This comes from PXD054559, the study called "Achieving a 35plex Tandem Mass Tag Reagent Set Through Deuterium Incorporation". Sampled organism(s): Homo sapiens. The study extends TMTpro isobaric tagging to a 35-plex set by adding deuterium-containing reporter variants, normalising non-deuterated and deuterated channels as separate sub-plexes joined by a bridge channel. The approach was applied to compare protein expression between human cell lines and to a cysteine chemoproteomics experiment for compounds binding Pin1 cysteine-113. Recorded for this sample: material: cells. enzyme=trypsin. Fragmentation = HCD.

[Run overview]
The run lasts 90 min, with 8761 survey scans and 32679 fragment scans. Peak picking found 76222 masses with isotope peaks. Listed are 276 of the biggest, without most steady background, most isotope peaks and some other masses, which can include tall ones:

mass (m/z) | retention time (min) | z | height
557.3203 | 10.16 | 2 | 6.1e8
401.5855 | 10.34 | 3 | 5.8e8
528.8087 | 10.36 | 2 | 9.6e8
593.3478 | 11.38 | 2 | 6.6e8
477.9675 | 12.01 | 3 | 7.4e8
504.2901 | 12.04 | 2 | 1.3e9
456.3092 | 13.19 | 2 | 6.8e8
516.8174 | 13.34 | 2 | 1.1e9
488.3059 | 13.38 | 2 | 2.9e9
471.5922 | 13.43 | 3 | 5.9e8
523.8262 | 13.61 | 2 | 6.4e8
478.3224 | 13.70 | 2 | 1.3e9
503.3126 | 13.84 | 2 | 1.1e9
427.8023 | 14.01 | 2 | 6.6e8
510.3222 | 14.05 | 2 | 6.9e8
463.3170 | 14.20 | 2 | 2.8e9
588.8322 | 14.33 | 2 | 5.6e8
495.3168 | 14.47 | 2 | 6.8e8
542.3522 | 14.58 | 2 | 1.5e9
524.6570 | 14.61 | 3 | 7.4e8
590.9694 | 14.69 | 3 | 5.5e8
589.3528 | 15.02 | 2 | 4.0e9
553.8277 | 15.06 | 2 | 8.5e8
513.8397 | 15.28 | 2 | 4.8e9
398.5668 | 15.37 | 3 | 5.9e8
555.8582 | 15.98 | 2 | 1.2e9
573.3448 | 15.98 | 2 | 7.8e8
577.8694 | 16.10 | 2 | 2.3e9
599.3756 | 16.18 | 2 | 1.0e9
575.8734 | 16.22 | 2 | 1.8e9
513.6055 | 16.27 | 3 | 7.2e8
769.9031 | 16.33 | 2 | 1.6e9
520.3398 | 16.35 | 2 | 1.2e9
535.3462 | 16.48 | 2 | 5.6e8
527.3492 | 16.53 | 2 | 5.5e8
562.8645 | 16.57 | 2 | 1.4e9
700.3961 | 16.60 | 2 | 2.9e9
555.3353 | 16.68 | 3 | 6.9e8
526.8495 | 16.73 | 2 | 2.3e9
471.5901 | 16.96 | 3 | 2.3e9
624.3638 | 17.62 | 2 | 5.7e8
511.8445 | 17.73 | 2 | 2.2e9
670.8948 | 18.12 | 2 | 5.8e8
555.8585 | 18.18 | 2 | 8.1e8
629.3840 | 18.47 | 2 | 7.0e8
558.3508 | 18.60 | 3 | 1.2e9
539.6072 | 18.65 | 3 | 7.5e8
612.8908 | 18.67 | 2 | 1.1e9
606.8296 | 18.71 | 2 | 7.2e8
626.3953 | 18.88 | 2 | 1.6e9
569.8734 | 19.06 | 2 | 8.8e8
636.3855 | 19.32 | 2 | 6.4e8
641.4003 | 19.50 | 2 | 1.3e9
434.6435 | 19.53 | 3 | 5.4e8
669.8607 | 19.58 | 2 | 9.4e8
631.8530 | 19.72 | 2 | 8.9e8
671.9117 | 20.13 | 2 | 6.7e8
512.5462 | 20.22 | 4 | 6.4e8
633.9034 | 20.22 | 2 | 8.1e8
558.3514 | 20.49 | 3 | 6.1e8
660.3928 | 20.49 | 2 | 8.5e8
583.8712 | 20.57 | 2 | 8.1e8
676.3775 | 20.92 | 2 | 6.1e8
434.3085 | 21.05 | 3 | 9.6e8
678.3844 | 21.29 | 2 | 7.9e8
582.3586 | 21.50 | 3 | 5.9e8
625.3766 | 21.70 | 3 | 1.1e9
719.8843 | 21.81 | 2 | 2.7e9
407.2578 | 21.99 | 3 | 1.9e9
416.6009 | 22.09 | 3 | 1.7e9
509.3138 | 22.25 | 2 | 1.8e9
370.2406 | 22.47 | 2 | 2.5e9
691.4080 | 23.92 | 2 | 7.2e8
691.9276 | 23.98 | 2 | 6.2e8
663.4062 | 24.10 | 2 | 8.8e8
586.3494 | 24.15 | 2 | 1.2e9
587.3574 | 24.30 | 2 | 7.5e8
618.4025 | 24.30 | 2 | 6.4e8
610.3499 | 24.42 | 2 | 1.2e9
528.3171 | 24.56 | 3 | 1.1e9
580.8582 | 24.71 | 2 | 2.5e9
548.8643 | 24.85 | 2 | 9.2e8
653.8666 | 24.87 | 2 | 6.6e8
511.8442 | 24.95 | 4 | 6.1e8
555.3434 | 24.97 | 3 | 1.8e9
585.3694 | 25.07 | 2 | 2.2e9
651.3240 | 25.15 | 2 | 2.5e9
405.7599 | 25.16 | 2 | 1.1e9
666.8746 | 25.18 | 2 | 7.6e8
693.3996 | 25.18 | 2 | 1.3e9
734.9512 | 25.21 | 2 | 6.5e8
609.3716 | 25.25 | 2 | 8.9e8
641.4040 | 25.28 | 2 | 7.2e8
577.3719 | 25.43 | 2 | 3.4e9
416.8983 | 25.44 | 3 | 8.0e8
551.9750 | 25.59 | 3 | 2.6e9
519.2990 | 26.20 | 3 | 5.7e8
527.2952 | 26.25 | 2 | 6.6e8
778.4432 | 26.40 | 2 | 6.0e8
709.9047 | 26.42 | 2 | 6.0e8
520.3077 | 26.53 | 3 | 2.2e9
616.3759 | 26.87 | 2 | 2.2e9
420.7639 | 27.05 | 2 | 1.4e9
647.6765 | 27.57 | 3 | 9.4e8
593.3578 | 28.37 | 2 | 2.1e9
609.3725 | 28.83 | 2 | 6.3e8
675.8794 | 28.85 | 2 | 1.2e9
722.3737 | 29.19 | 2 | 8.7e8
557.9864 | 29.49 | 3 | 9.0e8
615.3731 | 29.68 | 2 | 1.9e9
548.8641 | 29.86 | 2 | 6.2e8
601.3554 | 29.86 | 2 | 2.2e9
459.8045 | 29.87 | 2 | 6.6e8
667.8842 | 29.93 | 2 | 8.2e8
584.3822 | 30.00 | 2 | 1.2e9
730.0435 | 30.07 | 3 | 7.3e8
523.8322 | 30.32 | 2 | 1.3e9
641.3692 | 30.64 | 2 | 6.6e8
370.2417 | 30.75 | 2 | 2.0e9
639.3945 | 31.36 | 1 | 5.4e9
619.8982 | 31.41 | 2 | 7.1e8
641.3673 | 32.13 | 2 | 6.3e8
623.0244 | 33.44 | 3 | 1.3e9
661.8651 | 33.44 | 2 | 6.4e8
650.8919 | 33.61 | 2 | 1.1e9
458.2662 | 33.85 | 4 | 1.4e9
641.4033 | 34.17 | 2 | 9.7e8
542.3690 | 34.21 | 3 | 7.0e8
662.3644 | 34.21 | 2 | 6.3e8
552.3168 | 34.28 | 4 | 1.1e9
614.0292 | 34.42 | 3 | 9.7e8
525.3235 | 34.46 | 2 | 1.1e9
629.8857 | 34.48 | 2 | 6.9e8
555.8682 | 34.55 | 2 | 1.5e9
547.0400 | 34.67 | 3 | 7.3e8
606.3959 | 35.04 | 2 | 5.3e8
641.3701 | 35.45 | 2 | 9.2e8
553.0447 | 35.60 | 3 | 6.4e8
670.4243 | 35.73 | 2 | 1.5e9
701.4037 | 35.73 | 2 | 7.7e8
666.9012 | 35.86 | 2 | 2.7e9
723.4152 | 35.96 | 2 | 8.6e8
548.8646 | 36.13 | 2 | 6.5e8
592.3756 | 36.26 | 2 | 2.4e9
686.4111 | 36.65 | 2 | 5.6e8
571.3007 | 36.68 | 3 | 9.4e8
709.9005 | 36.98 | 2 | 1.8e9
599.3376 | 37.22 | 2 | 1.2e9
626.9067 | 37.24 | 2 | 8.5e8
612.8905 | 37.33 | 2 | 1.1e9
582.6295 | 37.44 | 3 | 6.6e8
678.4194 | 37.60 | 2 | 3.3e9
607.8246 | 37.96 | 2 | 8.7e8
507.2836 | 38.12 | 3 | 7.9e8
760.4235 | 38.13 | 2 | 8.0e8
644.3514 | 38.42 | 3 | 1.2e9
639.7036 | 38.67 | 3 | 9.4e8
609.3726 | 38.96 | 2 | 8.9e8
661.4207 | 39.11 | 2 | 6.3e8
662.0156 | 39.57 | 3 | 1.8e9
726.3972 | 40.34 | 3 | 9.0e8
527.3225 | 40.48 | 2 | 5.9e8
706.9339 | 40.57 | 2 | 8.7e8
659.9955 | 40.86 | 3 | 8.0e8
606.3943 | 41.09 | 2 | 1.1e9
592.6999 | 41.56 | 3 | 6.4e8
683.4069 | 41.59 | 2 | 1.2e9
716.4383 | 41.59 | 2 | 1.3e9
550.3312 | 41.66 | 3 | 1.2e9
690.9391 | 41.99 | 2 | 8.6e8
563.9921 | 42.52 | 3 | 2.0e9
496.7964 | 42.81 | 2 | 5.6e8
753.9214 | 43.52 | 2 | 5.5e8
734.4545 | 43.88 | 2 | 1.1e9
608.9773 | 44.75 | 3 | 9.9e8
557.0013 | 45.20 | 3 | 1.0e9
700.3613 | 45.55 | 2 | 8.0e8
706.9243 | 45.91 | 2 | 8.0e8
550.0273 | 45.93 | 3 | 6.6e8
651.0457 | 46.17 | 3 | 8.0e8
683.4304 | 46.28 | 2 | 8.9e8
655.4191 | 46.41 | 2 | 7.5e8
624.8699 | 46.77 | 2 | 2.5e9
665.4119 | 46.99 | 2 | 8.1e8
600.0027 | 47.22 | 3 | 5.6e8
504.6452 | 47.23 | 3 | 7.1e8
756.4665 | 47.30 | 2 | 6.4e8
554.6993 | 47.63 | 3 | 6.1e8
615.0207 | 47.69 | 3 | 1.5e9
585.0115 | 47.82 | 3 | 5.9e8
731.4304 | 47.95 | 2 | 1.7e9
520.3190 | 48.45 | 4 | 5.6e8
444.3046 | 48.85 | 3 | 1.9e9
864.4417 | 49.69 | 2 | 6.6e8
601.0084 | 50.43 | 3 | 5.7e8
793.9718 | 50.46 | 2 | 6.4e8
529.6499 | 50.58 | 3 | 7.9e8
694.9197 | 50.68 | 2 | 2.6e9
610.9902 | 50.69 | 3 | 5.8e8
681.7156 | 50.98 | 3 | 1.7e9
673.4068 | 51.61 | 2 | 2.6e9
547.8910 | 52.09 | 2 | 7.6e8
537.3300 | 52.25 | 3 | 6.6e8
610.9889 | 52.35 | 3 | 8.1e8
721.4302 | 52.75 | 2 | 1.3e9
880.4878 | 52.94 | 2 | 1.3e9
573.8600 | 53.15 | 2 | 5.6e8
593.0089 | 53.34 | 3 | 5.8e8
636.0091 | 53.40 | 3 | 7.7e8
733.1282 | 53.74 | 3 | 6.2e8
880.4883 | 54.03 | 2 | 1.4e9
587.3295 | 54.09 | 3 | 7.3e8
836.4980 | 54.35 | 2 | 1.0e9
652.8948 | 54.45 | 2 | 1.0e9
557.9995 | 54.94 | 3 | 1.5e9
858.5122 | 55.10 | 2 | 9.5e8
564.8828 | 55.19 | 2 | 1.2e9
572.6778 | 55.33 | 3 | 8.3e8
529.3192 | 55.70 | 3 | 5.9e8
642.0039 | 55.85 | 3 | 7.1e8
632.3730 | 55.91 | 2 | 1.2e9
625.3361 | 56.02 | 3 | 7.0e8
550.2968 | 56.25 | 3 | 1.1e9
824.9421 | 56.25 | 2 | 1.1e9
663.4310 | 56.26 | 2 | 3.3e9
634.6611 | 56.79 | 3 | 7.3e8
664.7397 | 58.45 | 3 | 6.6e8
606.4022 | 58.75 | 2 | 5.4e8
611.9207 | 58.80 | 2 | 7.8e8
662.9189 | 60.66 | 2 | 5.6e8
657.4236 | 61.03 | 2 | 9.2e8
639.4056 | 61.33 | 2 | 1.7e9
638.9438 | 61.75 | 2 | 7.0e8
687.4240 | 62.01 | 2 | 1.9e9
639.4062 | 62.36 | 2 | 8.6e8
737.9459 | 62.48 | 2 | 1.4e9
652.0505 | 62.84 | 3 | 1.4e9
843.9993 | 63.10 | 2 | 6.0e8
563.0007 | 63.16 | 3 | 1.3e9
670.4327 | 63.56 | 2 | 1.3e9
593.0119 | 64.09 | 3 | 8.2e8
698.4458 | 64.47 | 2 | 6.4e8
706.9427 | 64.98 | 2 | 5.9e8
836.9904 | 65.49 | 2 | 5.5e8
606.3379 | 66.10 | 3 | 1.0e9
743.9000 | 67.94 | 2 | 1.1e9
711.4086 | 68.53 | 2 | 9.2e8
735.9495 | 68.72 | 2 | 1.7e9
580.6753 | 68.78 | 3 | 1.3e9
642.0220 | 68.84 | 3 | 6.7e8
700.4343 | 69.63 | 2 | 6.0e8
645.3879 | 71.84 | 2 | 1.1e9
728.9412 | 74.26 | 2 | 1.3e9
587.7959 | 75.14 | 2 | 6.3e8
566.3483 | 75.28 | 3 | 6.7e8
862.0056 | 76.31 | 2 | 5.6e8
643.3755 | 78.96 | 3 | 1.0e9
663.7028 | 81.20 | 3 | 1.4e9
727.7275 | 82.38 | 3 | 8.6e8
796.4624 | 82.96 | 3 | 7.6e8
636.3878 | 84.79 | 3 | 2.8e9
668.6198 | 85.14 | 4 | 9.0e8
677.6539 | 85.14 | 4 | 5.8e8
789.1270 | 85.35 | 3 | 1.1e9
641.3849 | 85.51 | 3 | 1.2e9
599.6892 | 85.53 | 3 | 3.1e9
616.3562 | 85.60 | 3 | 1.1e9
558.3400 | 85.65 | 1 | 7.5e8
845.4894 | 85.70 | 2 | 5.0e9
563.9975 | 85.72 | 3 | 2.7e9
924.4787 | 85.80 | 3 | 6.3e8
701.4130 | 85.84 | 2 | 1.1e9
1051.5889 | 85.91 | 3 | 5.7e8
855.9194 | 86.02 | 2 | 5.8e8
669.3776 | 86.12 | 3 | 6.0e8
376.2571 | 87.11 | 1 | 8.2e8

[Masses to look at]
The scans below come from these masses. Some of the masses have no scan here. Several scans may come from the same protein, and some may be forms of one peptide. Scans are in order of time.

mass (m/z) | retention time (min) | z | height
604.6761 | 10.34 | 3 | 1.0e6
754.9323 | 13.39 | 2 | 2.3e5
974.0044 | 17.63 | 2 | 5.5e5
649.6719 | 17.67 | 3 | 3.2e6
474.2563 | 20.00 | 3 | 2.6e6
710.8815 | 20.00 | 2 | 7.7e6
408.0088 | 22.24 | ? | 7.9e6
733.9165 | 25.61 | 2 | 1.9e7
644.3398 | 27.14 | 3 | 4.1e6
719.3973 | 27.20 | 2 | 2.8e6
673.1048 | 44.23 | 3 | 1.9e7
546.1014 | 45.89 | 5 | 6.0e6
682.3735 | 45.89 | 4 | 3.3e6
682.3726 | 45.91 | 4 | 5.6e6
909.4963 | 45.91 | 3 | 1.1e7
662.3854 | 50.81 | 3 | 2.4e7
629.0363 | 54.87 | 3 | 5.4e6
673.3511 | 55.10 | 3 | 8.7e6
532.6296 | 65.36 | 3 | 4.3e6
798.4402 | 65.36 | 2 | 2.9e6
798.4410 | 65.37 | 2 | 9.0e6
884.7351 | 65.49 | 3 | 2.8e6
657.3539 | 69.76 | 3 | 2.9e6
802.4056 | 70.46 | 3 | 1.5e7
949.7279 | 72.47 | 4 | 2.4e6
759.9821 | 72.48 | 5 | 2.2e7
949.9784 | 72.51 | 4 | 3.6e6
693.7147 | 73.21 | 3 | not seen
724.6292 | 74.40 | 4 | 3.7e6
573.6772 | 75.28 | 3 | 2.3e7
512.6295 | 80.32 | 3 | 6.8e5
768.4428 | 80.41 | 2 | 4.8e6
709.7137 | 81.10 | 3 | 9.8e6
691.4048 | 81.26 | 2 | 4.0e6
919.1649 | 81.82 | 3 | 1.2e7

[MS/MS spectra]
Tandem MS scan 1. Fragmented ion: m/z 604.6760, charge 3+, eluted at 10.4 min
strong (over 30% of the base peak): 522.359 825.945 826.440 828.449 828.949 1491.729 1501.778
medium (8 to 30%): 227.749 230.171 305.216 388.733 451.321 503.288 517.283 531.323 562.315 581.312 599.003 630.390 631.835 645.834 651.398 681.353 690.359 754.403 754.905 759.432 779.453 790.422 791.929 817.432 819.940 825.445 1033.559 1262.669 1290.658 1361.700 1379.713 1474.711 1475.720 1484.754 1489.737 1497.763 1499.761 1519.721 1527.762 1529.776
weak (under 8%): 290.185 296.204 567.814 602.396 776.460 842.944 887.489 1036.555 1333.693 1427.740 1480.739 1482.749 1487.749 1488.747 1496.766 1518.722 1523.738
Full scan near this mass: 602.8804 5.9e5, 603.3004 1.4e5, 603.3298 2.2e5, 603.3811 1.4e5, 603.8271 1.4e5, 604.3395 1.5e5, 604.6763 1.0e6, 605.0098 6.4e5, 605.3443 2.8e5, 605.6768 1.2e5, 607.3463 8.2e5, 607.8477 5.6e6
What each peak is: y1 at 451.321, y2 at 522.359, y3 at 651.398, y4 at 779.453, y6 at 1036.555, b4 at 776.460, b4^2 at 388.733, b6 at 1033.559, b6^2 at 517.283, b7^2 at 581.312, b8 at 1290.658, b8^2 at 645.834, b9 at 1361.700, b9^2 at 681.353, b2-17 at 531.323, b3-17 at 630.390, b4-17 at 759.432, b5-17 at 887.489, a8 at 1262.669, precursor-17^3 at 599.003, cleaved tag at 305.216
Candidate peptides:
1) [TMTpro]-SRVEQEQEAK[TMTpro] (99%)
Protein: Ran-binding protein 3 (RANBP3, Q9H6Z4)

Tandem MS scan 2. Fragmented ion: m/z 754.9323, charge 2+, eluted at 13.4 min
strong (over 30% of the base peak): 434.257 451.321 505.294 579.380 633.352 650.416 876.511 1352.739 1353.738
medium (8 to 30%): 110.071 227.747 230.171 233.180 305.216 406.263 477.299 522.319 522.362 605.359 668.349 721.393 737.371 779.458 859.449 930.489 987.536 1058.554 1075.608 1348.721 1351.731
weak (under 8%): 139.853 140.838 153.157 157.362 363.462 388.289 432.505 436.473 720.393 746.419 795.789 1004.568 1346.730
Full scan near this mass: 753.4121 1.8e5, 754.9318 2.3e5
What each peak is: y1 at 451.321, y2 at 522.362, y3 at 579.380, y4 at 650.416, y5 at 779.458, y6 at 876.511, y7 at 1004.568, y8 at 1075.608, b1 at 434.257, b2 at 505.294, b3 at 633.352, b5 at 859.449, b6 at 930.489, b8 at 1058.554, y7-17 at 987.536, a1 at 406.263, a2 at 477.299, a3 at 605.359, precursor-17^2 at 746.419, cleaved tag at 305.216
Candidate peptides:
1) [TMTpro]-EAQPEAGAK[TMTpro] (99%)
Protein: Leukocyte receptor cluster member 9 (LENG9, Q96B70)

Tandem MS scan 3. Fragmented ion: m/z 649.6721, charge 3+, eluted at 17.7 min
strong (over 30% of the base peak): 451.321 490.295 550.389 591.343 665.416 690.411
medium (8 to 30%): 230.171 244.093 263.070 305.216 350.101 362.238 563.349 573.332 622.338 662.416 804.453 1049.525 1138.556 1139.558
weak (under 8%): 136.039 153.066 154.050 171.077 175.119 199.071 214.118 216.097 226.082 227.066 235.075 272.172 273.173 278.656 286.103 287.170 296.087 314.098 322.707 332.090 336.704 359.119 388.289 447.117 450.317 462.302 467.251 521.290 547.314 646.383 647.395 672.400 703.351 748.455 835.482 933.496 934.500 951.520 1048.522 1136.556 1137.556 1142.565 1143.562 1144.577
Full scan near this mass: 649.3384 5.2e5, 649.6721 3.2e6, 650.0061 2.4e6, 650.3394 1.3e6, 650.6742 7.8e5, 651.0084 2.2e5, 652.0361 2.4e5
What each peak is: y1 at 451.321, y2 at 550.389, y3 at 665.416, y7 at 1143.562, b1 at 362.238, b2 at 490.295, b3 at 591.343, b4 at 690.411, b5 at 804.453, b6 at 933.496, b7 at 1048.522, y4-64 at 748.455, y5-64 at 835.482, b3-18 at 573.332, b4-18 at 672.400, a2 at 462.302, a3 at 563.349, a4 at 662.416, internal VN at 214.118, internal NE-28 at 216.097, internal NE-18 at 226.082, internal SM[Oxidation] at 235.075, internal NE at 244.093, internal M[Oxidation]D at 263.070, internal DSM[Oxidation]-18 at 332.090, internal DSM[Oxidation] at 350.101, internal NED at 359.119, cleaved tag at 305.216, b6 13C at 934.500, b7 13C at 1049.525
Candidate peptides:
1) [TMTpro]-GQTVNEDSM[Oxidation]DVK[TMTpro] (99%)
Protein: Sex comb on midleg-like protein 2 (SCML2, Q9UQR0)

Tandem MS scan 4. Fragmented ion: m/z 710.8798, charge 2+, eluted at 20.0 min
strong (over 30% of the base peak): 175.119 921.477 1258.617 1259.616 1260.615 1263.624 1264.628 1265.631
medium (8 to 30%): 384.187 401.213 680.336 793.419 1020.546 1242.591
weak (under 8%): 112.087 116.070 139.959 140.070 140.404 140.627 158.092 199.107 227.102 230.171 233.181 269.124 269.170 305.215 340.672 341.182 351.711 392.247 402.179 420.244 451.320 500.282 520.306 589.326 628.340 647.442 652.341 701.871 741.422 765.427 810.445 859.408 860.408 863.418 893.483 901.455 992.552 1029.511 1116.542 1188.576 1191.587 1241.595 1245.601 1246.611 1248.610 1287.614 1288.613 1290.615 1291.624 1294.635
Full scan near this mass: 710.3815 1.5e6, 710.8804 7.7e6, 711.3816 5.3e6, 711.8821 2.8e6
What each peak is: y1 at 175.119, y3 at 401.213, y4 at 500.282, y5 at 628.340, y6 at 741.422, y7 at 901.455, y8 at 1029.511, b1 at 392.247, b2 at 520.306, b3 at 680.336, b4 at 793.419, b5 at 921.477, b6 at 1020.546, y1-17 at 158.092, y3-17 at 384.187, a3 at 652.341, a4 at 765.427, a5 at 893.483, a6 at 992.552, precursor-18^2 at 701.871, internal QC[Carbamidomethyl]L at 402.179, R-17 immonium at 112.087, cleaved tag at 305.215
Candidate peptides:
1) [TMTpro]-SQC[Carbamidomethyl]LQVPER (99%)
Protein: Programmed cell death protein 2-like (PDCD2L, Q9BRP1)

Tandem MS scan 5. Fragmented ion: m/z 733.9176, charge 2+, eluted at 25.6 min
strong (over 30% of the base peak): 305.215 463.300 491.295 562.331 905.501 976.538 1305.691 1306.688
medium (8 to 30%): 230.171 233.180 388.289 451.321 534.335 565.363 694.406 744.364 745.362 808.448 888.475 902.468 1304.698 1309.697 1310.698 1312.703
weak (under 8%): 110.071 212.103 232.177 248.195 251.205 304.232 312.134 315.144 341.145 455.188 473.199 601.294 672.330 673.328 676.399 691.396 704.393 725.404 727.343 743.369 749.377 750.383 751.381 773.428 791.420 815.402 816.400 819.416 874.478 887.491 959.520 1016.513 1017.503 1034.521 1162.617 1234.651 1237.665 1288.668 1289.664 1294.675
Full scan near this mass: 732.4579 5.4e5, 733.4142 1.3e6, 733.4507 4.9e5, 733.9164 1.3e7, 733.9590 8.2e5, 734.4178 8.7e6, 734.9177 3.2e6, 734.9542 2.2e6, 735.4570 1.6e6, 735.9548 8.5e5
What each peak is: y1 at 451.321, y2 at 565.363, y3 at 694.406, y4 at 808.448, y5 at 905.501, y6 at 976.538, b1 at 491.295, b2 at 562.331, b4 at 773.428, b5 at 902.468, b6 at 1016.513, y3-18 at 676.399, y4-17 at 791.420, y5-18 at 887.491, y5-17 at 888.475, y6-17 at 959.520, a1 at 463.300, a2 at 534.335, a5 at 874.478, precursor-17^2 at 725.404, internal PN at 212.103, internal PNE at 341.145, internal PNEN at 455.188, cleaved tag at 305.215
Candidate peptides:
1) [TMTpro]-WAPNENK[TMTpro] (99%)
Protein: Actin-related protein 2/3 complex subunit 1B (ARPC1B, O15143)

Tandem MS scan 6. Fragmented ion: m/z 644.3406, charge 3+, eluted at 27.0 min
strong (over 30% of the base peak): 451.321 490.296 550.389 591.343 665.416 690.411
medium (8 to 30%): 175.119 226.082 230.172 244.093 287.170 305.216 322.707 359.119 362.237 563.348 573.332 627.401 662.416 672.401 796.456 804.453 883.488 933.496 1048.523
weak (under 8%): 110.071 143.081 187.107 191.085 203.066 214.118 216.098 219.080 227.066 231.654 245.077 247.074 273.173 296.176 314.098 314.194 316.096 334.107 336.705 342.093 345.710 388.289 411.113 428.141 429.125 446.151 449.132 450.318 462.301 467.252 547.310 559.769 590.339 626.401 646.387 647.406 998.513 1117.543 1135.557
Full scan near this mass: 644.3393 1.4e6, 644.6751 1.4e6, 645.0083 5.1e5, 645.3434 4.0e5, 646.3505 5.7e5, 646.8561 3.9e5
Relative to scan 3, this peptide measures about 15.99 Da lighter. The peaks in common include that scan's b3, b4, b5, b6, b7, y1, y2 and y3.
What each peak is: y1 at 451.321, y2 at 550.389, y3 at 665.416, y4 at 796.456, y5 at 883.488, y6 at 998.513, b1 at 362.237, b2 at 490.296, b3 at 591.343, b4 at 690.411, b5 at 804.453, b6 at 933.496, b7 at 1048.523, b8 at 1135.557, y3-18 at 647.406, b3-18 at 573.332, b4-18 at 672.401, b8-18 at 1117.543, a2 at 462.301, a3 at 563.348, a4 at 662.416, internal SM-28 at 191.085, internal DS at 203.066, internal VN at 214.118, internal NE-28 at 216.098, internal SM at 219.080, internal NE-18 at 226.082, internal ED-18 at 227.066, internal NE at 244.093, internal ED at 245.077, internal MD at 247.074, internal DSM-18 at 316.096, internal DSM at 334.107, internal NED at 359.119, internal NEDS at 446.151, internal DSMD at 449.132, cleaved tag at 305.216
Candidate peptides:
1) [TMTpro]-GQTVNEDSMDVK[TMTpro] (99%)
Protein: Sex comb on midleg-like protein 2 (SCML2, Q9UQR0)

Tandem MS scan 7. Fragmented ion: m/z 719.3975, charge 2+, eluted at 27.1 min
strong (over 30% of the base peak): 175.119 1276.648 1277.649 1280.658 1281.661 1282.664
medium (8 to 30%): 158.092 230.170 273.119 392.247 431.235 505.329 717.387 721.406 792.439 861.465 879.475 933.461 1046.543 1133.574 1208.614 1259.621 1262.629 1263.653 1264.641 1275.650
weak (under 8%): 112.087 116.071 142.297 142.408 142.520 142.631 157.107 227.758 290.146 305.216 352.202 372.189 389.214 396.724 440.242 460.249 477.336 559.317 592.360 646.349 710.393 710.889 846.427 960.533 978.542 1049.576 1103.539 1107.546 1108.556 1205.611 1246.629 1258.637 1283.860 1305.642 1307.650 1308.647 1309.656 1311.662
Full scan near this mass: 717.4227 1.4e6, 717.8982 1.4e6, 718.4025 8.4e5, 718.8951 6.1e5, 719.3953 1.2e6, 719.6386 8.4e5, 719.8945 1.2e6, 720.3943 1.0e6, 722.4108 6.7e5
What each peak is: y1 at 175.119, y2 at 290.146, y3 at 389.214, y4 at 460.249, y5 at 559.317, y6 at 646.349, y7 at 717.387, y8 at 846.427, y9 at 933.461, y10 at 1046.543, b1 at 392.247, b2 at 505.329, b3 at 592.360, b4 at 721.406, b5 at 792.439, b6 at 879.475, b7 at 978.542, b8 at 1049.576, y1-18 at 157.107, y1-17 at 158.092, y2-17 at 273.119, y3-17 at 372.189, b6-18 at 861.465, b7-18 at 960.533, a2 at 477.336, precursor-18^2 at 710.393, precursor-17^2 at 710.889, R-17 immonium at 112.087, cleaved tag at 305.216
Candidate peptides:
1) [TMTpro]-SLSEASVAVDR (99%)
Protein: ATP-binding cassette sub-family C member 5 (ABCC5, O15440)

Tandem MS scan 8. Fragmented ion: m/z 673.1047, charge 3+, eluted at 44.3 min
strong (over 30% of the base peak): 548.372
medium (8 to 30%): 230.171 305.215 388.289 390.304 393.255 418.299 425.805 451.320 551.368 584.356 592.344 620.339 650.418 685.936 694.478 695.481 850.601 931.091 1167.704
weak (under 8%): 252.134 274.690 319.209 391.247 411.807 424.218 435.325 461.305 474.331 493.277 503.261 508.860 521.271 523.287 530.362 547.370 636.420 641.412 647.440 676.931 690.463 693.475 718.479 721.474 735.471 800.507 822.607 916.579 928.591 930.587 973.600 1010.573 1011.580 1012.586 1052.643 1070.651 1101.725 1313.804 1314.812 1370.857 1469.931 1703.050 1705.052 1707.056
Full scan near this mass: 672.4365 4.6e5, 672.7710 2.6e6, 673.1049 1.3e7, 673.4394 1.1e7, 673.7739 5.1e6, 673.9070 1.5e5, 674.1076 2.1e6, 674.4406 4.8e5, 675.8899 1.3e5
What each peak is: y1 at 451.320, y2 at 548.372, y2^2 at 274.690, y3 at 647.440, y4 at 718.479, y6 at 916.579, y7 at 973.600, y8 at 1070.651, y9 at 1167.704, y9^2 at 584.356, y10^2 at 800.507, b1 at 418.299, b2 at 850.601, b2^2 at 425.805, b3^2 at 474.331, b5 at 1101.725, b5^2 at 551.368, b7^2 at 650.418, b8 at 1370.857, b8^2 at 685.936, b9 at 1469.931, b9^2 at 735.471, y2-18 at 530.362, y8-18 at 1052.643, b7-18^2 at 641.412, b8-18^2 at 676.931, a1 at 390.304, a2 at 822.607, internal PPG at 252.134, internal PGPTA at 424.218, internal PPGPTA at 521.271, internal PGPTAV at 523.287, cleaved tag at 305.215
Candidate peptides:
1) [TMTpro]-IK[TMTpro]PPGPTAVPK[TMTpro] (99%)
Protein: Sex comb on midleg-like protein 2 (SCML2, Q9UQR0)

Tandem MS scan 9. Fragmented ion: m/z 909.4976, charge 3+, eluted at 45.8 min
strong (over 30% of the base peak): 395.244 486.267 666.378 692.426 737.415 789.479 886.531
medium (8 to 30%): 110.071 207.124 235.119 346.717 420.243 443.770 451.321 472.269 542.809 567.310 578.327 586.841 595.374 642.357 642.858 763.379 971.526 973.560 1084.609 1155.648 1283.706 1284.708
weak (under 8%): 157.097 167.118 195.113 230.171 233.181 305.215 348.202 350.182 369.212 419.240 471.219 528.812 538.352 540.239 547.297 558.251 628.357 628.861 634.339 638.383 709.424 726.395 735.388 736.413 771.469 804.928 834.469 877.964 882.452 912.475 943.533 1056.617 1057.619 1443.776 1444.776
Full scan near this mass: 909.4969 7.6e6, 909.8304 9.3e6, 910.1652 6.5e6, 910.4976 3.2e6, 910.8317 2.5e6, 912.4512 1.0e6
What each peak is: y1 at 451.321, y2 at 538.352, y3 at 595.374, y4 at 692.426, y4^2 at 346.717, y5 at 789.479, y5^2 at 395.244, y6 at 886.531, y6^2 at 443.770, y7 at 973.560, y12 at 1443.776, b1 at 420.243, b2 at 567.310, b3 at 666.378, b4 at 737.415, b5 at 834.469, b6 at 971.526, b6^2 at 486.267, b7 at 1084.609, b7^2 at 542.809, b8 at 1155.648, b8^2 at 578.327, b9 at 1283.706, b9^2 at 642.357, y5-18 at 771.469, b13-17^2 at 804.928, b15-17^2 at 912.475, a3 at 638.383, a4 at 709.424, a6 at 943.533, a7 at 1056.617, internal PP-28 at 167.118, internal PP at 195.113, internal PH-28 at 207.124, internal PH at 235.119, internal PHL at 348.202, internal APHL at 419.240, internal PTGSQ at 471.219, internal PHLAQ at 547.297, internal PTGSQS at 558.251, H immonium at 110.071, cleaved tag at 305.215, b9^2 13C at 642.858, a7 13C at 1057.619, b9 13C at 1284.708, y12 13C at 1444.776
Candidate peptides:
1) [TMTpro]-DFVAPHLAQPTGSQSPPPGSK[TMTpro] (99%)
Protein: FAST kinase domain-containing protein 4 (TBRG4, Q969Z0)

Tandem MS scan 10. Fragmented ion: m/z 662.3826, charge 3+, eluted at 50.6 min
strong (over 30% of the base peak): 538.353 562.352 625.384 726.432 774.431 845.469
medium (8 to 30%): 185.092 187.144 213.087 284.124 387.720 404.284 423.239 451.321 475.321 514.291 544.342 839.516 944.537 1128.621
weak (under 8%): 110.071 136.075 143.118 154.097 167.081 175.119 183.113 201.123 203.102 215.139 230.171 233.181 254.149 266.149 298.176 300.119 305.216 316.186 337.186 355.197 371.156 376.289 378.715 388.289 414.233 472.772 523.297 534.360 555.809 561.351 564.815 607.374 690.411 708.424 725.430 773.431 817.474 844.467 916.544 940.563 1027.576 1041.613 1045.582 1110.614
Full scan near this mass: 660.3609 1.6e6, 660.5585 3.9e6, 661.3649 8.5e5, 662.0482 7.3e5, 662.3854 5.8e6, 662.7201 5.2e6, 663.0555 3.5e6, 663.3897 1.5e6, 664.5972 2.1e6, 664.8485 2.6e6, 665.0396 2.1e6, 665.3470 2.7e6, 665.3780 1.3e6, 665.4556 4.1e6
What each peak is: y1 at 451.321, y2 at 538.353, y3 at 625.384, y4 at 726.432, y5 at 839.516, y6 at 940.563, y7 at 1041.613, b1 at 404.284, b2 at 475.321, b3 at 562.352, b5 at 774.431, b6 at 845.469, b7 at 944.537, b8 at 1045.582, y3-18 at 607.374, y4-18 at 708.424, b3-18 at 544.342, b8-18 at 1027.576, b9-18 at 1128.621, a1 at 376.289, a3 at 534.360, a6 at 817.474, a7 at 916.544, internal SP-18 at 167.081, internal VT-18 at 183.113, internal SP at 185.092, internal TI-28 at 187.144, internal VT at 201.123, internal TT at 203.102, internal PD at 213.087, internal TI at 215.139, internal PDA at 284.124, internal TTI-18 at 298.176, internal SPD at 300.119, internal TTI at 316.186, internal ASPD at 371.156, cleaved tag at 305.216
Candidate peptides:
1) [TMTpro]-VASPDAVTTITSSK[TMTpro] (99%)
Protein: Probable ATP-dependent RNA helicase DDX28 (DDX28, Q9NUL7)

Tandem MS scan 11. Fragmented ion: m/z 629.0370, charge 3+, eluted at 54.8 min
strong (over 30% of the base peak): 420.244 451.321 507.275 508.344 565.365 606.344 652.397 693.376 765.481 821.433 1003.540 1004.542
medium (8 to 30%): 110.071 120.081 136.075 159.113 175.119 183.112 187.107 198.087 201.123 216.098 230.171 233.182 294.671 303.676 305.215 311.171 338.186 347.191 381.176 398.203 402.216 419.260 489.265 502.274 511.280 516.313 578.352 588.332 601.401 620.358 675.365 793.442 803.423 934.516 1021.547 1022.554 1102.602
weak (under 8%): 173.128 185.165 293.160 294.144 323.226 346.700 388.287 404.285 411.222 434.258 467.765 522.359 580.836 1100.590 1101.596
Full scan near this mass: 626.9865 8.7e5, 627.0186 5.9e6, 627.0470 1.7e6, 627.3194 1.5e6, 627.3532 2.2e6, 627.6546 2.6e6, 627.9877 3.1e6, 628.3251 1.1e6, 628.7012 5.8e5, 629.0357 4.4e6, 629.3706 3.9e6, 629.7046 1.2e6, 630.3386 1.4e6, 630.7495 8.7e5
What each peak is: y1 at 451.321, y2 at 508.344, y3 at 565.365, y4 at 652.397, y5 at 765.481, b1 at 420.244, b2 at 507.275, b3 at 606.344, b4 at 693.376, b5 at 821.433, b6 at 934.516, b7 at 1021.547, b2-18 at 489.265, b3-18 at 588.332, b4-18 at 675.365, b5-18 at 803.423, b7-18 at 1003.540, b8-18 at 1102.602, a3 at 578.352, a5 at 793.442, internal SV-28 at 159.113, internal IS-28 at 173.128, internal IS-18 at 183.112, internal SV at 187.107, internal SQ-18 at 198.087, internal IS at 201.123, internal SQ at 216.098, cleaved tag at 305.215, b7-18 13C at 1004.542, b7 13C at 1022.554
Candidate peptides:
1) [TMTpro]-N[Deamidated]SVSQISVLSGGK[TMTpro] (98%)
Protein: Actin-related protein 2/3 complex subunit 1B (ARPC1B, O15143)

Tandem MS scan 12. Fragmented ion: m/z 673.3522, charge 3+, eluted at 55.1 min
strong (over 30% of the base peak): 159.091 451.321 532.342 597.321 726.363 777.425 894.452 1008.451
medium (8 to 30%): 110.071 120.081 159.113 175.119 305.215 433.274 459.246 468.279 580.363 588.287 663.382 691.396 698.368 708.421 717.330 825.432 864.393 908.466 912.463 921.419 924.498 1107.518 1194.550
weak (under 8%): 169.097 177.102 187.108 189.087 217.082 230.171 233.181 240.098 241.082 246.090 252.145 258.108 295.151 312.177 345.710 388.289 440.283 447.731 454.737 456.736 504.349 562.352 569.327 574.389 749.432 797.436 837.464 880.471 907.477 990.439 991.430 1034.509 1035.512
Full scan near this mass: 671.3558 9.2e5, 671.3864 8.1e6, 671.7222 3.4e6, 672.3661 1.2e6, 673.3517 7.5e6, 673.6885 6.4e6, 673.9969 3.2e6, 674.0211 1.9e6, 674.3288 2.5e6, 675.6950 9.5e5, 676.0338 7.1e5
What each peak is: y1 at 451.321, y2 at 580.363, y3 at 708.421, y4 at 837.464, y5 at 924.498, b1 at 433.274, b2 at 532.342, b3 at 663.382, b4 at 777.425, b5 at 908.466, y2-18 at 562.352, y3-17 at 691.396, y3-18^2 at 345.710, y5-17 at 907.477, a2 at 504.349, a4 at 749.432, a5 at 880.471, W immonium at 159.091, cleaved tag at 305.215
Candidate peptides:
1) [TMTpro]-QVMNMWSEQEK[TMTpro] (99%)
Protein: Nuclear receptor corepressor 2 (NCOR2, Q9Y618)
Another precursor seems to contribute: [TMTpro]-YEEVSVSGFEEFHR, charge 3, m/z 673.66; its peaks: y1 at 175.119, y2 at 312.177, y3 at 459.246, y4 at 588.287, b2 at 597.321, y5 at 717.330, b3 at 726.363, b4 at 825.432, b5 at 912.463, y7 at 921.419, y8 at 1008.451, y9 at 1107.518, y10 at 1194.550

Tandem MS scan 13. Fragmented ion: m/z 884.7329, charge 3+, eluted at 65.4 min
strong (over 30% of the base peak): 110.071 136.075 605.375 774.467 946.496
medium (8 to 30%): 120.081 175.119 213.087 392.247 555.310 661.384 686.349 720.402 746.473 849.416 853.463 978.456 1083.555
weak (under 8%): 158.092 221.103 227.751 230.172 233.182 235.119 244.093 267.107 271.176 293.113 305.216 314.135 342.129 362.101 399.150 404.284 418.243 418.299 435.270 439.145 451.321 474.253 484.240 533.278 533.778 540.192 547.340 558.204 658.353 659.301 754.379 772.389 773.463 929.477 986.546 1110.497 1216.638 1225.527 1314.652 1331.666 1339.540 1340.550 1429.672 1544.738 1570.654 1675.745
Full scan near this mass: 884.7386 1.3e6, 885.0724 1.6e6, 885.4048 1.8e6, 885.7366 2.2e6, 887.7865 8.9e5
What each peak is: y1 at 175.119, y3 at 435.270, y5 at 605.375, y6 at 720.402, y8 at 946.496, y9 at 1083.555, b1 at 392.247, b2 at 555.310, b3 at 686.349, b4 at 849.416, b5 at 978.456, b8 at 1339.540, y1-17 at 158.092, y2-17 at 271.176, y3-17 at 418.243, y8-17 at 929.477, y9-18^2 at 533.278, a3 at 658.353, internal HP at 235.119, internal EH at 267.107, internal YE at 293.113, internal PED at 342.129, internal MDD at 362.101, internal PEDG at 399.150, internal PEDGIF at 659.301, H immonium at 110.071, F immonium at 120.081, Y immonium at 136.075, cleaved tag at 305.216, y9-18^2 13C at 533.778, b8 13C at 1340.550
Candidate peptides:
1) [TMTpro]-SYMYEMDDTEHPEDGIFIR (99%)
Protein: Mitotic checkpoint protein BUB3 (BUB3, O43684)

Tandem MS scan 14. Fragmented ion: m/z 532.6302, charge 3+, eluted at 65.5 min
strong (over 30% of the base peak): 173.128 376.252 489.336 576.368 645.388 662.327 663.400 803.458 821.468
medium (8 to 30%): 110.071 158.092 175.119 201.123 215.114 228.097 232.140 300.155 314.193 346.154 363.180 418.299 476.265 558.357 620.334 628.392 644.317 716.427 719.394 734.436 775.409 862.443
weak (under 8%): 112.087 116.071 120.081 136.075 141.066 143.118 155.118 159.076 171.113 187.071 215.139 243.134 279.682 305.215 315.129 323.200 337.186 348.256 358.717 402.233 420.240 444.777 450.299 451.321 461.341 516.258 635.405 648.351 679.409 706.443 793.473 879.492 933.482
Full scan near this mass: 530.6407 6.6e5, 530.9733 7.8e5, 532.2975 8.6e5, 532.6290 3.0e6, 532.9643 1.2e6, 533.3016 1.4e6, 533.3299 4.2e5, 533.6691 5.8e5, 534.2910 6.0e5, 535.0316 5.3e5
What each peak is: y1 at 175.119, y2 at 232.140, y3 at 363.180, y4 at 476.265, y6 at 662.327, y7 at 775.409, y8 at 862.443, y9 at 933.482, b1 at 376.252, b2 at 489.336, b3 at 576.368, b4 at 663.400, b5 at 734.436, b6 at 821.468, y1-17 at 158.092, y2-17 at 215.114, y3-17 at 346.154, y5-17 at 516.258, y6-18 at 644.317, b3-18 at 558.357, b4-18 at 645.388, b5-18 at 716.427, b6-18 at 803.458, a1 at 348.256, a2 at 461.341, a4 at 635.405, a5 at 706.443, a6 at 793.473, internal SA-18 at 141.066, internal GL-28 at 143.118, internal SA at 159.076, internal GL at 171.113, internal IS-28 at 173.128, internal EG at 187.071, internal IS at 201.123, internal IE-28 at 215.139, internal IE at 243.134, internal IEG at 300.155, R-17 immonium at 112.087, cleaved tag at 305.215
Candidate peptides:
1) [TMTpro]-AISSASIEGLMGR (99%)
Protein: Nuclear receptor corepressor 2 (NCOR2, Q9Y618)

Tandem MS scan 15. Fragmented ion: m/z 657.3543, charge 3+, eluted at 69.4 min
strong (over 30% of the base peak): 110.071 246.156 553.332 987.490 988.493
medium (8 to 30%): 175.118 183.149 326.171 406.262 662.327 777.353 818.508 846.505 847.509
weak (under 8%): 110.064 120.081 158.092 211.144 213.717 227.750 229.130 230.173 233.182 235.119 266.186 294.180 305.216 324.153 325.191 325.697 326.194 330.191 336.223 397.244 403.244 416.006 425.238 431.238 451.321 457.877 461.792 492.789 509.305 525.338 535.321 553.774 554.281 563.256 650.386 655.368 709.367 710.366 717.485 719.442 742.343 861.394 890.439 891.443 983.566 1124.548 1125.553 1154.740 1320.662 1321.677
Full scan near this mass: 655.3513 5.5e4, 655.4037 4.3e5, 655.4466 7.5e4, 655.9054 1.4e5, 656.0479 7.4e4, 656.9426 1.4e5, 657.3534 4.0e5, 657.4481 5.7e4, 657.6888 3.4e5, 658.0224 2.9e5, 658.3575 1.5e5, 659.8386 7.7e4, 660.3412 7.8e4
What each peak is: y1 at 175.118, y2 at 246.156, y5 at 563.256, y6 at 662.327, y7 at 777.353, y8 at 890.439, y9 at 987.490, y10 at 1124.548, y12 at 1320.662, y13^2 at 709.367, b1 at 406.262, b2 at 553.332, b3 at 650.386, b5 at 846.505, b6 at 983.566, y1-17 at 158.092, y2-17 at 229.130, y10-18^2 at 553.774, b2-18 at 535.321, a2 at 525.338, a5 at 818.508, internal PL-28 at 183.149, internal PL at 211.144, internal HP at 235.119, internal PPV at 294.180, internal PLD at 326.171, internal PLDV at 425.238, internal PPVH at 431.238, H immonium at 110.071, F immonium at 120.081, cleaved tag at 305.216, b5 13C at 847.509, y8 13C at 891.443, y9 13C at 988.493, y10 13C at 1125.553
Candidate peptides:
1) [TMTpro]-TFPPVHPLDVMADAR (99%)
Protein: Nuclear receptor corepressor 2 (NCOR2, Q9Y618)

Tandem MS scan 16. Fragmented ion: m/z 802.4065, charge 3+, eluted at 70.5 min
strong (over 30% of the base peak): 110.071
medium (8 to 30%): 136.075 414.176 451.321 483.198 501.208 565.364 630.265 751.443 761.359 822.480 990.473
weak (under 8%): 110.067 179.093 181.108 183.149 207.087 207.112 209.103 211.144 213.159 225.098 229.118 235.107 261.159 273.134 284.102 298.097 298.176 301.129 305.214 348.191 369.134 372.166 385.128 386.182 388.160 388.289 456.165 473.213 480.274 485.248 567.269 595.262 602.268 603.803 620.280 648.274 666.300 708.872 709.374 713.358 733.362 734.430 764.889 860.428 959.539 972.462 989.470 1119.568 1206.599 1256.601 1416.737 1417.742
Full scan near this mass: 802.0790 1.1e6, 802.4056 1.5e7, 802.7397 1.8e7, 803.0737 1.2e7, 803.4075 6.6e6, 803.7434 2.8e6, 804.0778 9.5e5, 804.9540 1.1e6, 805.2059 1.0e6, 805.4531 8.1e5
What each peak is: y1 at 451.321, y2 at 565.364, y3 at 751.443, y4 at 822.480, y5 at 959.539, y5^2 at 480.274, y6 at 1119.568, y7 at 1206.599, y7^2 at 603.803, y9 at 1416.737, y9^2 at 708.872, b3 at 414.176, b4 at 501.208, b5 at 648.274, b6 at 761.359, b7 at 860.428, b8 at 989.470, y10-17^2 at 764.889, b4-18 at 483.198, b5-18 at 630.265, a3 at 386.182, a4 at 473.213, a5 at 620.280, a6 at 733.362, internal HA-28 at 181.108, internal PI-28 at 183.149, internal HS-18 at 207.087, internal SF-28 at 207.112, internal HA at 209.103, internal PI at 211.144, internal LV at 213.159, internal HS at 225.098, internal VE at 229.118, internal SF at 235.107, internal FL at 261.159, internal YH-28 at 273.134, internal C[Carbamidomethyl]H at 298.097, internal PIS at 298.176, internal YH at 301.129, internal SFL at 348.191, internal C[Carbamidomethyl]HA at 369.134, internal HSF at 372.166, internal SC[Carbamidomethyl]H at 385.128, internal YHS at 388.160, internal SC[Carbamidomethyl]HA at 456.165, internal HSFL at 485.248, internal PISC[Carbamidomethyl]H at 595.262, internal PISC[Carbamidomethyl]HA at 666.300, H immonium at 110.071, Y immonium at 136.075, cleaved tag at 305.214, y9^2 13C at 709.374, b8 13C at 990.473, y9 13C at 1417.742
Candidate peptides:
1) [Acetyl]-AYHSFLVEPISC[Carbamidomethyl]HAWNK[TMTpro] (99%)
Protein: Actin-related protein 2/3 complex subunit 1B (ARPC1B, O15143)

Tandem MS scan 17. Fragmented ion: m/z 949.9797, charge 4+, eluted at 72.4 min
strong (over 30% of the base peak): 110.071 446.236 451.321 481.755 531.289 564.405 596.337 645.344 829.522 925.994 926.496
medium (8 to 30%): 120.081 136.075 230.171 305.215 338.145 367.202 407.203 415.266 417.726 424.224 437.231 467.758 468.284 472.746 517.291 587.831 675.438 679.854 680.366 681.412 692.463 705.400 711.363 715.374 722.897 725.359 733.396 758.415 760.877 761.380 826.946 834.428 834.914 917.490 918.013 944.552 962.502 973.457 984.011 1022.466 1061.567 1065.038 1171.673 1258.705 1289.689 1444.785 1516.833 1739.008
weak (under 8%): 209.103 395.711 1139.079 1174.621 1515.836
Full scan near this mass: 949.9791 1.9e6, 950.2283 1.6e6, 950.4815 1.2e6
What each peak is: y1 at 451.321, y2 at 564.405, y3 at 692.463, y4 at 829.522, y4^2 at 415.266, y5 at 944.552, y8 at 1171.673, y9 at 1258.705, y10 at 1444.785, y10^2 at 722.897, y11 at 1515.836, y11^2 at 758.415, y12^2 at 826.946, y14^2 at 925.994, y16^2 at 1065.038, b2 at 596.337, b3 at 733.396, b3^2 at 367.202, b4^2 at 417.726, b5^2 at 446.236, b6 at 962.502, b6^2 at 481.755, b7 at 1061.567, b7^2 at 531.289, b8^2 at 587.831, b9 at 1289.689, b9^2 at 645.344, b10^2 at 725.359, b11^2 at 760.877, b14^2 at 973.457, y3-17 at 675.438, y14-17^2 at 917.490, b5-18^2 at 437.231, b6-18^2 at 472.746, a3 at 705.400, internal HA at 209.103, internal PTHA at 407.203, H immonium at 110.071, F immonium at 120.081, Y immonium at 136.075, cleaved tag at 305.215, b11^2 13C at 761.380, y14^2 13C at 926.496, y11 13C at 1516.833
Candidate peptides:
1) [TMTpro]-YQHTGAVLDC[Carbamidomethyl]AFYDPTHAWSGGLDHQLK[TMTpro] isolated at M+1 (99%)
Protein: Mitotic checkpoint protein BUB3 (BUB3, O43684)

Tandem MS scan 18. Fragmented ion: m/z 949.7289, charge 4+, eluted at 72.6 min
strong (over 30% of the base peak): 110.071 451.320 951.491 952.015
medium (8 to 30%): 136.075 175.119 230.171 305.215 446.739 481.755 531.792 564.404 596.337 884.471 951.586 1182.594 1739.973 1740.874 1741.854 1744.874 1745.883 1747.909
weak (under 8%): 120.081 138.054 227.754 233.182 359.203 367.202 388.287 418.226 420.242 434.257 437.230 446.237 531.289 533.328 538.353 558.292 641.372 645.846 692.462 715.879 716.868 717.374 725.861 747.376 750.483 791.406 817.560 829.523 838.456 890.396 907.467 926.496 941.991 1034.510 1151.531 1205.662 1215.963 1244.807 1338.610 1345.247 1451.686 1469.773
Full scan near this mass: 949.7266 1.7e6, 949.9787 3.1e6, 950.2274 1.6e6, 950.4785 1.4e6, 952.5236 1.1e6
What each peak is: y1 at 451.320, y2 at 564.404, y3 at 692.462, y4 at 829.523, y9^3 at 420.242, b2 at 596.337, b3^2 at 367.202, b5^2 at 446.237, b6^2 at 481.755, b7^2 at 531.289, b5-18^2 at 437.230, H immonium at 110.071, F immonium at 120.081, Y immonium at 136.075, cleaved tag at 305.215, b7^2 13C at 531.792
Candidate peptides:
1) [TMTpro]-YQHTGAVLDC[Carbamidomethyl]AFYDPTHAWSGGLDHQLK[TMTpro] (90%)
Protein: Mitotic checkpoint protein BUB3 (BUB3, O43684)

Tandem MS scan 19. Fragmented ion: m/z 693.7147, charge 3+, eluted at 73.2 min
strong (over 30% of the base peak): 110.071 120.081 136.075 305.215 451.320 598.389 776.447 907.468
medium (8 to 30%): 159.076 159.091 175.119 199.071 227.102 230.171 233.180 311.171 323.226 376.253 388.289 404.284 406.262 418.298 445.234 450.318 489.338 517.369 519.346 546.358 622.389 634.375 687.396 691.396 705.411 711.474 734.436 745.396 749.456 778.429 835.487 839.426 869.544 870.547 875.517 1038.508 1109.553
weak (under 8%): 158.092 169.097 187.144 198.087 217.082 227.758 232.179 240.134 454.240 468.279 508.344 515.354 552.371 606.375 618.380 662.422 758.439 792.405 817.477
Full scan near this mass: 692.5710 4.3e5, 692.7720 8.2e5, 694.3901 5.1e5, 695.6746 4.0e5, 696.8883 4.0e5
What each peak is: y1 at 451.320, y2 at 598.389, y3 at 711.474, b1 at 406.262, b2 at 519.346, b3 at 634.375, b4 at 691.396, b5 at 778.429, b6 at 907.468, b7 at 1038.508, b8 at 1109.553, a3 at 606.375, F immonium at 120.081, cleaved tag at 305.215
Candidate peptides:
1) [TMTpro]-TLN[Deamidated]GSEMASATLFK[TMTpro] (99%)
Protein: Sex comb on midleg-like protein 2 (SCML2, Q9UQR0)

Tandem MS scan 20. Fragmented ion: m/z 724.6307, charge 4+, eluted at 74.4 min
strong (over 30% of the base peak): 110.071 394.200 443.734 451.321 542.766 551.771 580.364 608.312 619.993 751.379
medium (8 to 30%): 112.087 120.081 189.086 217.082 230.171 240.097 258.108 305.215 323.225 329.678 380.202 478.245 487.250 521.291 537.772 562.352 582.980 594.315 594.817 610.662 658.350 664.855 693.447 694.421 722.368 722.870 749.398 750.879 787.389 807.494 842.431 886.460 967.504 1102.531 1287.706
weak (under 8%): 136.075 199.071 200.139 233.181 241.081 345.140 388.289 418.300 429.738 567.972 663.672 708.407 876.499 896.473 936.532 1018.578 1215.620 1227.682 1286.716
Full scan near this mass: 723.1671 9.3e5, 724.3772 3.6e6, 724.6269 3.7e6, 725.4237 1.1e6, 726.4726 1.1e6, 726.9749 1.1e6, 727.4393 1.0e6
What each peak is: y1 at 451.321, y2 at 580.364, y3 at 693.447, y4 at 807.494, y5 at 936.532, b2 at 521.291, b3 at 658.350, b3^2 at 329.678, b4 at 787.389, b4^2 at 394.200, b5 at 886.460, b5^2 at 443.734, b6^2 at 487.250, b7 at 1102.531, b7^2 at 551.771, b8 at 1215.620, b8^2 at 608.312, b9^2 at 664.855, b10^2 at 722.368, b11^2 at 750.879, y2-18 at 562.352, b6-18^2 at 478.245, b7-18^2 at 542.766, internal SE-28 at 189.086, internal SE-18 at 199.071, internal SE at 217.082, internal EQ-18 at 240.097, internal EQ at 258.108, internal SEQ at 345.140, H immonium at 110.071, cleaved tag at 305.215, b10^2 13C at 722.870, b11^2 13C at 751.379
Candidate peptides:
1) [TMTpro]-SEHEVSEIIDGLSEQENLEK[TMTpro] isolated at M+2 (99%)
Protein: Nuclear receptor corepressor 2 (NCOR2, Q9Y618)

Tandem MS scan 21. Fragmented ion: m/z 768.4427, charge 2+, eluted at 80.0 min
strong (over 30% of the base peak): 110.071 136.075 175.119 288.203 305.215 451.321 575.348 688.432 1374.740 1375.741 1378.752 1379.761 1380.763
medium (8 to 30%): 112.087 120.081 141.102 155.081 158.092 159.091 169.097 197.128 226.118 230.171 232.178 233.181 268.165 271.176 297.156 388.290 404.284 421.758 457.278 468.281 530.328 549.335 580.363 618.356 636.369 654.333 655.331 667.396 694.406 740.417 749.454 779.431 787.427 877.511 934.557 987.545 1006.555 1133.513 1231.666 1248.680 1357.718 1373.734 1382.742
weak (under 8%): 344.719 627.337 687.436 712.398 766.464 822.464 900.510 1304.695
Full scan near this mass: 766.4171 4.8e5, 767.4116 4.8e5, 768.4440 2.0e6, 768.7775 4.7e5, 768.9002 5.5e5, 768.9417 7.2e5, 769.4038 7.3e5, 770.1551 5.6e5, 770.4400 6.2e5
What each peak is: y1 at 175.119, y2 at 288.203, y4 at 530.328, y6 at 787.427, y7 at 900.510, y8 at 987.545, b2 at 549.335, b3 at 636.369, b4 at 749.454, b5 at 877.511, b6 at 1006.555, b8 at 1248.680, y1-17 at 158.092, y2-17 at 271.176, b3-18 at 618.356, b8-17 at 1231.666, R-17 immonium at 112.087, F immonium at 120.081, cleaved tag at 305.215
Candidate peptides:
1) [TMTpro]-PFSIQELELR (99%)
Protein: Nuclear receptor corepressor 2 (NCOR2, Q9Y618)

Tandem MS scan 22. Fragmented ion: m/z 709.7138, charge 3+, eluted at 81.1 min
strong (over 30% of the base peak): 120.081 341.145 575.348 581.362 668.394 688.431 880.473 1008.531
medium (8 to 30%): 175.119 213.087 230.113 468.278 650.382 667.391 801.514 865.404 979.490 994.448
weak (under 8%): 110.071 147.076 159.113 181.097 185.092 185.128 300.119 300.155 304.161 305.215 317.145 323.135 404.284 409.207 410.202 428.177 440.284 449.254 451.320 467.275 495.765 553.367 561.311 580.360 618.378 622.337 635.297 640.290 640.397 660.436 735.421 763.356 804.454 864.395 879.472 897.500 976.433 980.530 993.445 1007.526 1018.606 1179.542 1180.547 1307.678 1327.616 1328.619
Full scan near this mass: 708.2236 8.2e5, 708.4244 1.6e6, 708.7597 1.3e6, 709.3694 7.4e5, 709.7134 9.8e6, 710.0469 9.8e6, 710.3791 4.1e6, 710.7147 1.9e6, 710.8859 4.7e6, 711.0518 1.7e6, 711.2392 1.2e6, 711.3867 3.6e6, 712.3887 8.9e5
What each peak is: y1 at 175.119, y2 at 304.161, y5 at 635.297, y6 at 763.356, y7 at 864.395, y8 at 993.445, y10 at 1179.542, b1 at 404.284, b3 at 575.348, b4 at 688.431, b5 at 801.514, a4 at 660.436, F immonium at 120.081, cleaved tag at 305.215
Candidate peptides:
1) [TMTpro]-VGNILFSVETQTTEER (99%)
Protein: Tetratricopeptide repeat protein 13 (TTC13, Q8NBP0)

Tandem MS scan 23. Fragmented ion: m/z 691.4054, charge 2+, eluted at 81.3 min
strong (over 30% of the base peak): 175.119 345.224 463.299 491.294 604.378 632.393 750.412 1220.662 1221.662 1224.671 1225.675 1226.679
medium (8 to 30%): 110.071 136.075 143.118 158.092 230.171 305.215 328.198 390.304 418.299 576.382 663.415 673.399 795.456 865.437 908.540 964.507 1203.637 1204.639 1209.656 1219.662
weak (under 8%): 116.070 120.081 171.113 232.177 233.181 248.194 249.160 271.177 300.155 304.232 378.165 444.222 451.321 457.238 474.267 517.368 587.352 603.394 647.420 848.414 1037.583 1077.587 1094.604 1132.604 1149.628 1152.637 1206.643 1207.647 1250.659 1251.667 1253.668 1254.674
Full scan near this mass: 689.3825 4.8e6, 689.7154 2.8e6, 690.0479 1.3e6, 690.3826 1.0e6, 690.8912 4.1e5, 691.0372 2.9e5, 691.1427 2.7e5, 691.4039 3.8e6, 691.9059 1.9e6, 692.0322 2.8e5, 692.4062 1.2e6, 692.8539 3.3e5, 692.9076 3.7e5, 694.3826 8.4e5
What each peak is: y1 at 175.119, y3 at 345.224, y4 at 474.267, y5 at 587.352, y6 at 750.412, y7 at 865.437, y8 at 964.507, b1 at 418.299, b2 at 517.368, b3 at 632.393, b4 at 795.456, b5 at 908.540, b6 at 1037.583, b7 at 1094.604, y1-17 at 158.092, y2-17 at 271.177, y3-17 at 328.198, y4-17 at 457.238, y7-17 at 848.414, a1 at 390.304, internal LEG at 300.155, internal VDY at 378.165, Y immonium at 136.075, cleaved tag at 305.215
Candidate peptides:
1) [TMTpro]-LVDYLEGIR (99%)
Protein: Cytochrome c oxidase assembly factor 7 (COA7, Q96BR5)

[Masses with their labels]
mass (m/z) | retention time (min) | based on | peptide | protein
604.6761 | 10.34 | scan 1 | [TMTpro]-SRVEQEQEAK[TMTpro] | RANBP3
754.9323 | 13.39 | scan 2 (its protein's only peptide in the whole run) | [TMTpro]-EAQPEAGAK[TMTpro] | LENG9 (rests on one peptide)
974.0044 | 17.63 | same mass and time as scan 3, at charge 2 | [TMTpro]-GQTVNEDSM[Oxidation]DVK[TMTpro] | SCML2
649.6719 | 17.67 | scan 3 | [TMTpro]-GQTVNEDSM[Oxidation]DVK[TMTpro] | SCML2
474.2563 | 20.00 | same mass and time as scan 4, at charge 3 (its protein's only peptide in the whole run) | [TMTpro]-SQC[Carbamidomethyl]LQVPER | PDCD2L (rests on one peptide)
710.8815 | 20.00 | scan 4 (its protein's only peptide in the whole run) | [TMTpro]-SQC[Carbamidomethyl]LQVPER | PDCD2L (rests on one peptide)
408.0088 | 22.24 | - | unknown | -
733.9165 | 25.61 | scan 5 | [TMTpro]-WAPNENK[TMTpro] | ARPC1B
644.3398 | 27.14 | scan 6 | [TMTpro]-GQTVNEDSMDVK[TMTpro] | SCML2
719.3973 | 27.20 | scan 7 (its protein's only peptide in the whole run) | [TMTpro]-SLSEASVAVDR | ABCC5 (rests on one peptide)
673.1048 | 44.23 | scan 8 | [TMTpro]-IK[TMTpro]PPGPTAVPK[TMTpro] | SCML2
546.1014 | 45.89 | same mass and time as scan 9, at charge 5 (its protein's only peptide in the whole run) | [TMTpro]-DFVAPHLAQPTGSQSPPPGSK[TMTpro] | TBRG4 (rests on one peptide)
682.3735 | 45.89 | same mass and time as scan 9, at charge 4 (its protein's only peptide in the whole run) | [TMTpro]-DFVAPHLAQPTGSQSPPPGSK[TMTpro] | TBRG4 (rests on one peptide)
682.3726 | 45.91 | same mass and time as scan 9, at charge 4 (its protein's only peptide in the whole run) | [TMTpro]-DFVAPHLAQPTGSQSPPPGSK[TMTpro] | TBRG4 (rests on one peptide)
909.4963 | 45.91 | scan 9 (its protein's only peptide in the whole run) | [TMTpro]-DFVAPHLAQPTGSQSPPPGSK[TMTpro] | TBRG4 (rests on one peptide)
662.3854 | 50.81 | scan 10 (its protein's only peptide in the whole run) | [TMTpro]-VASPDAVTTITSSK[TMTpro] | DDX28 (rests on one peptide)
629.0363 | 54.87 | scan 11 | [TMTpro]-N[Deamidated]SVSQISVLSGGK[TMTpro] | ARPC1B
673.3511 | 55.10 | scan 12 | [TMTpro]-QVMNMWSEQEK[TMTpro] | NCOR2
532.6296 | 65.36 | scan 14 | [TMTpro]-AISSASIEGLMGR | NCOR2
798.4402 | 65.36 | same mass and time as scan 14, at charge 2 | [TMTpro]-AISSASIEGLMGR | NCOR2
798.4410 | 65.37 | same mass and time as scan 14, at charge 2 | [TMTpro]-AISSASIEGLMGR | NCOR2
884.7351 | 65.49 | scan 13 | [TMTpro]-SYMYEMDDTEHPEDGIFIR | BUB3
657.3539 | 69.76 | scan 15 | [TMTpro]-TFPPVHPLDVMADAR | NCOR2
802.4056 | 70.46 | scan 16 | [Acetyl]-AYHSFLVEPISC[Carbamidomethyl]HAWNK[TMTpro] | ARPC1B
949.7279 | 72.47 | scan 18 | [TMTpro]-YQHTGAVLDC[Carbamidomethyl]AFYDPTHAWSGGLDHQLK[TMTpro] | BUB3
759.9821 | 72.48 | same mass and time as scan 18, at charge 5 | [TMTpro]-YQHTGAVLDC[Carbamidomethyl]AFYDPTHAWSGGLDHQLK[TMTpro] | BUB3
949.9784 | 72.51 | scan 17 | [TMTpro]-YQHTGAVLDC[Carbamidomethyl]AFYDPTHAWSGGLDHQLK[TMTpro] isolated at M+1 | BUB3
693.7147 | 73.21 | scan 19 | [TMTpro]-TLN[Deamidated]GSEMASATLFK[TMTpro] | SCML2
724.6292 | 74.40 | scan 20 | [TMTpro]-SEHEVSEIIDGLSEQENLEK[TMTpro] isolated at M+2 | NCOR2
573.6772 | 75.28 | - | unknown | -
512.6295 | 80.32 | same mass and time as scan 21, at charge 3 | [TMTpro]-PFSIQELELR | NCOR2
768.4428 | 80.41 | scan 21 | [TMTpro]-PFSIQELELR | NCOR2
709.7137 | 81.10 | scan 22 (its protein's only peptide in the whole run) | [TMTpro]-VGNILFSVETQTTEER | TTC13 (rests on one peptide)
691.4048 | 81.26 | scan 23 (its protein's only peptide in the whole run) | [TMTpro]-LVDYLEGIR | COA7 (rests on one peptide)
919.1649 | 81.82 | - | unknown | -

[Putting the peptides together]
- Scans 3, 6, 8 and 19: 3 peptides of Sex comb on midleg-like protein 2 (SCML2, Q9UQR0). These scans cover residues 2-13, 148-161 and 286-296 of its 700 residues.
- Scans 5, 11 and 16: 3 peptides of Actin-related protein 2/3 complex subunit 1B (ARPC1B, O15143). These scans cover residues 2-18, 104-110 and 327-339 of its 372 residues.
- Scans 12, 14, 15, 20 and 21: 5 peptides of Nuclear receptor corepressor 2 (NCOR2, Q9Y618). These scans cover residues 368-387, 427-437, 1321-1333, 1483-1497 and 2027-2036 of its 2514 residues.
- Scans 13, 17 and 18: 2 peptides of Mitotic checkpoint protein BUB3 (BUB3, O43684). These scans cover residues 53-80 and 296-314 of its 328 residues.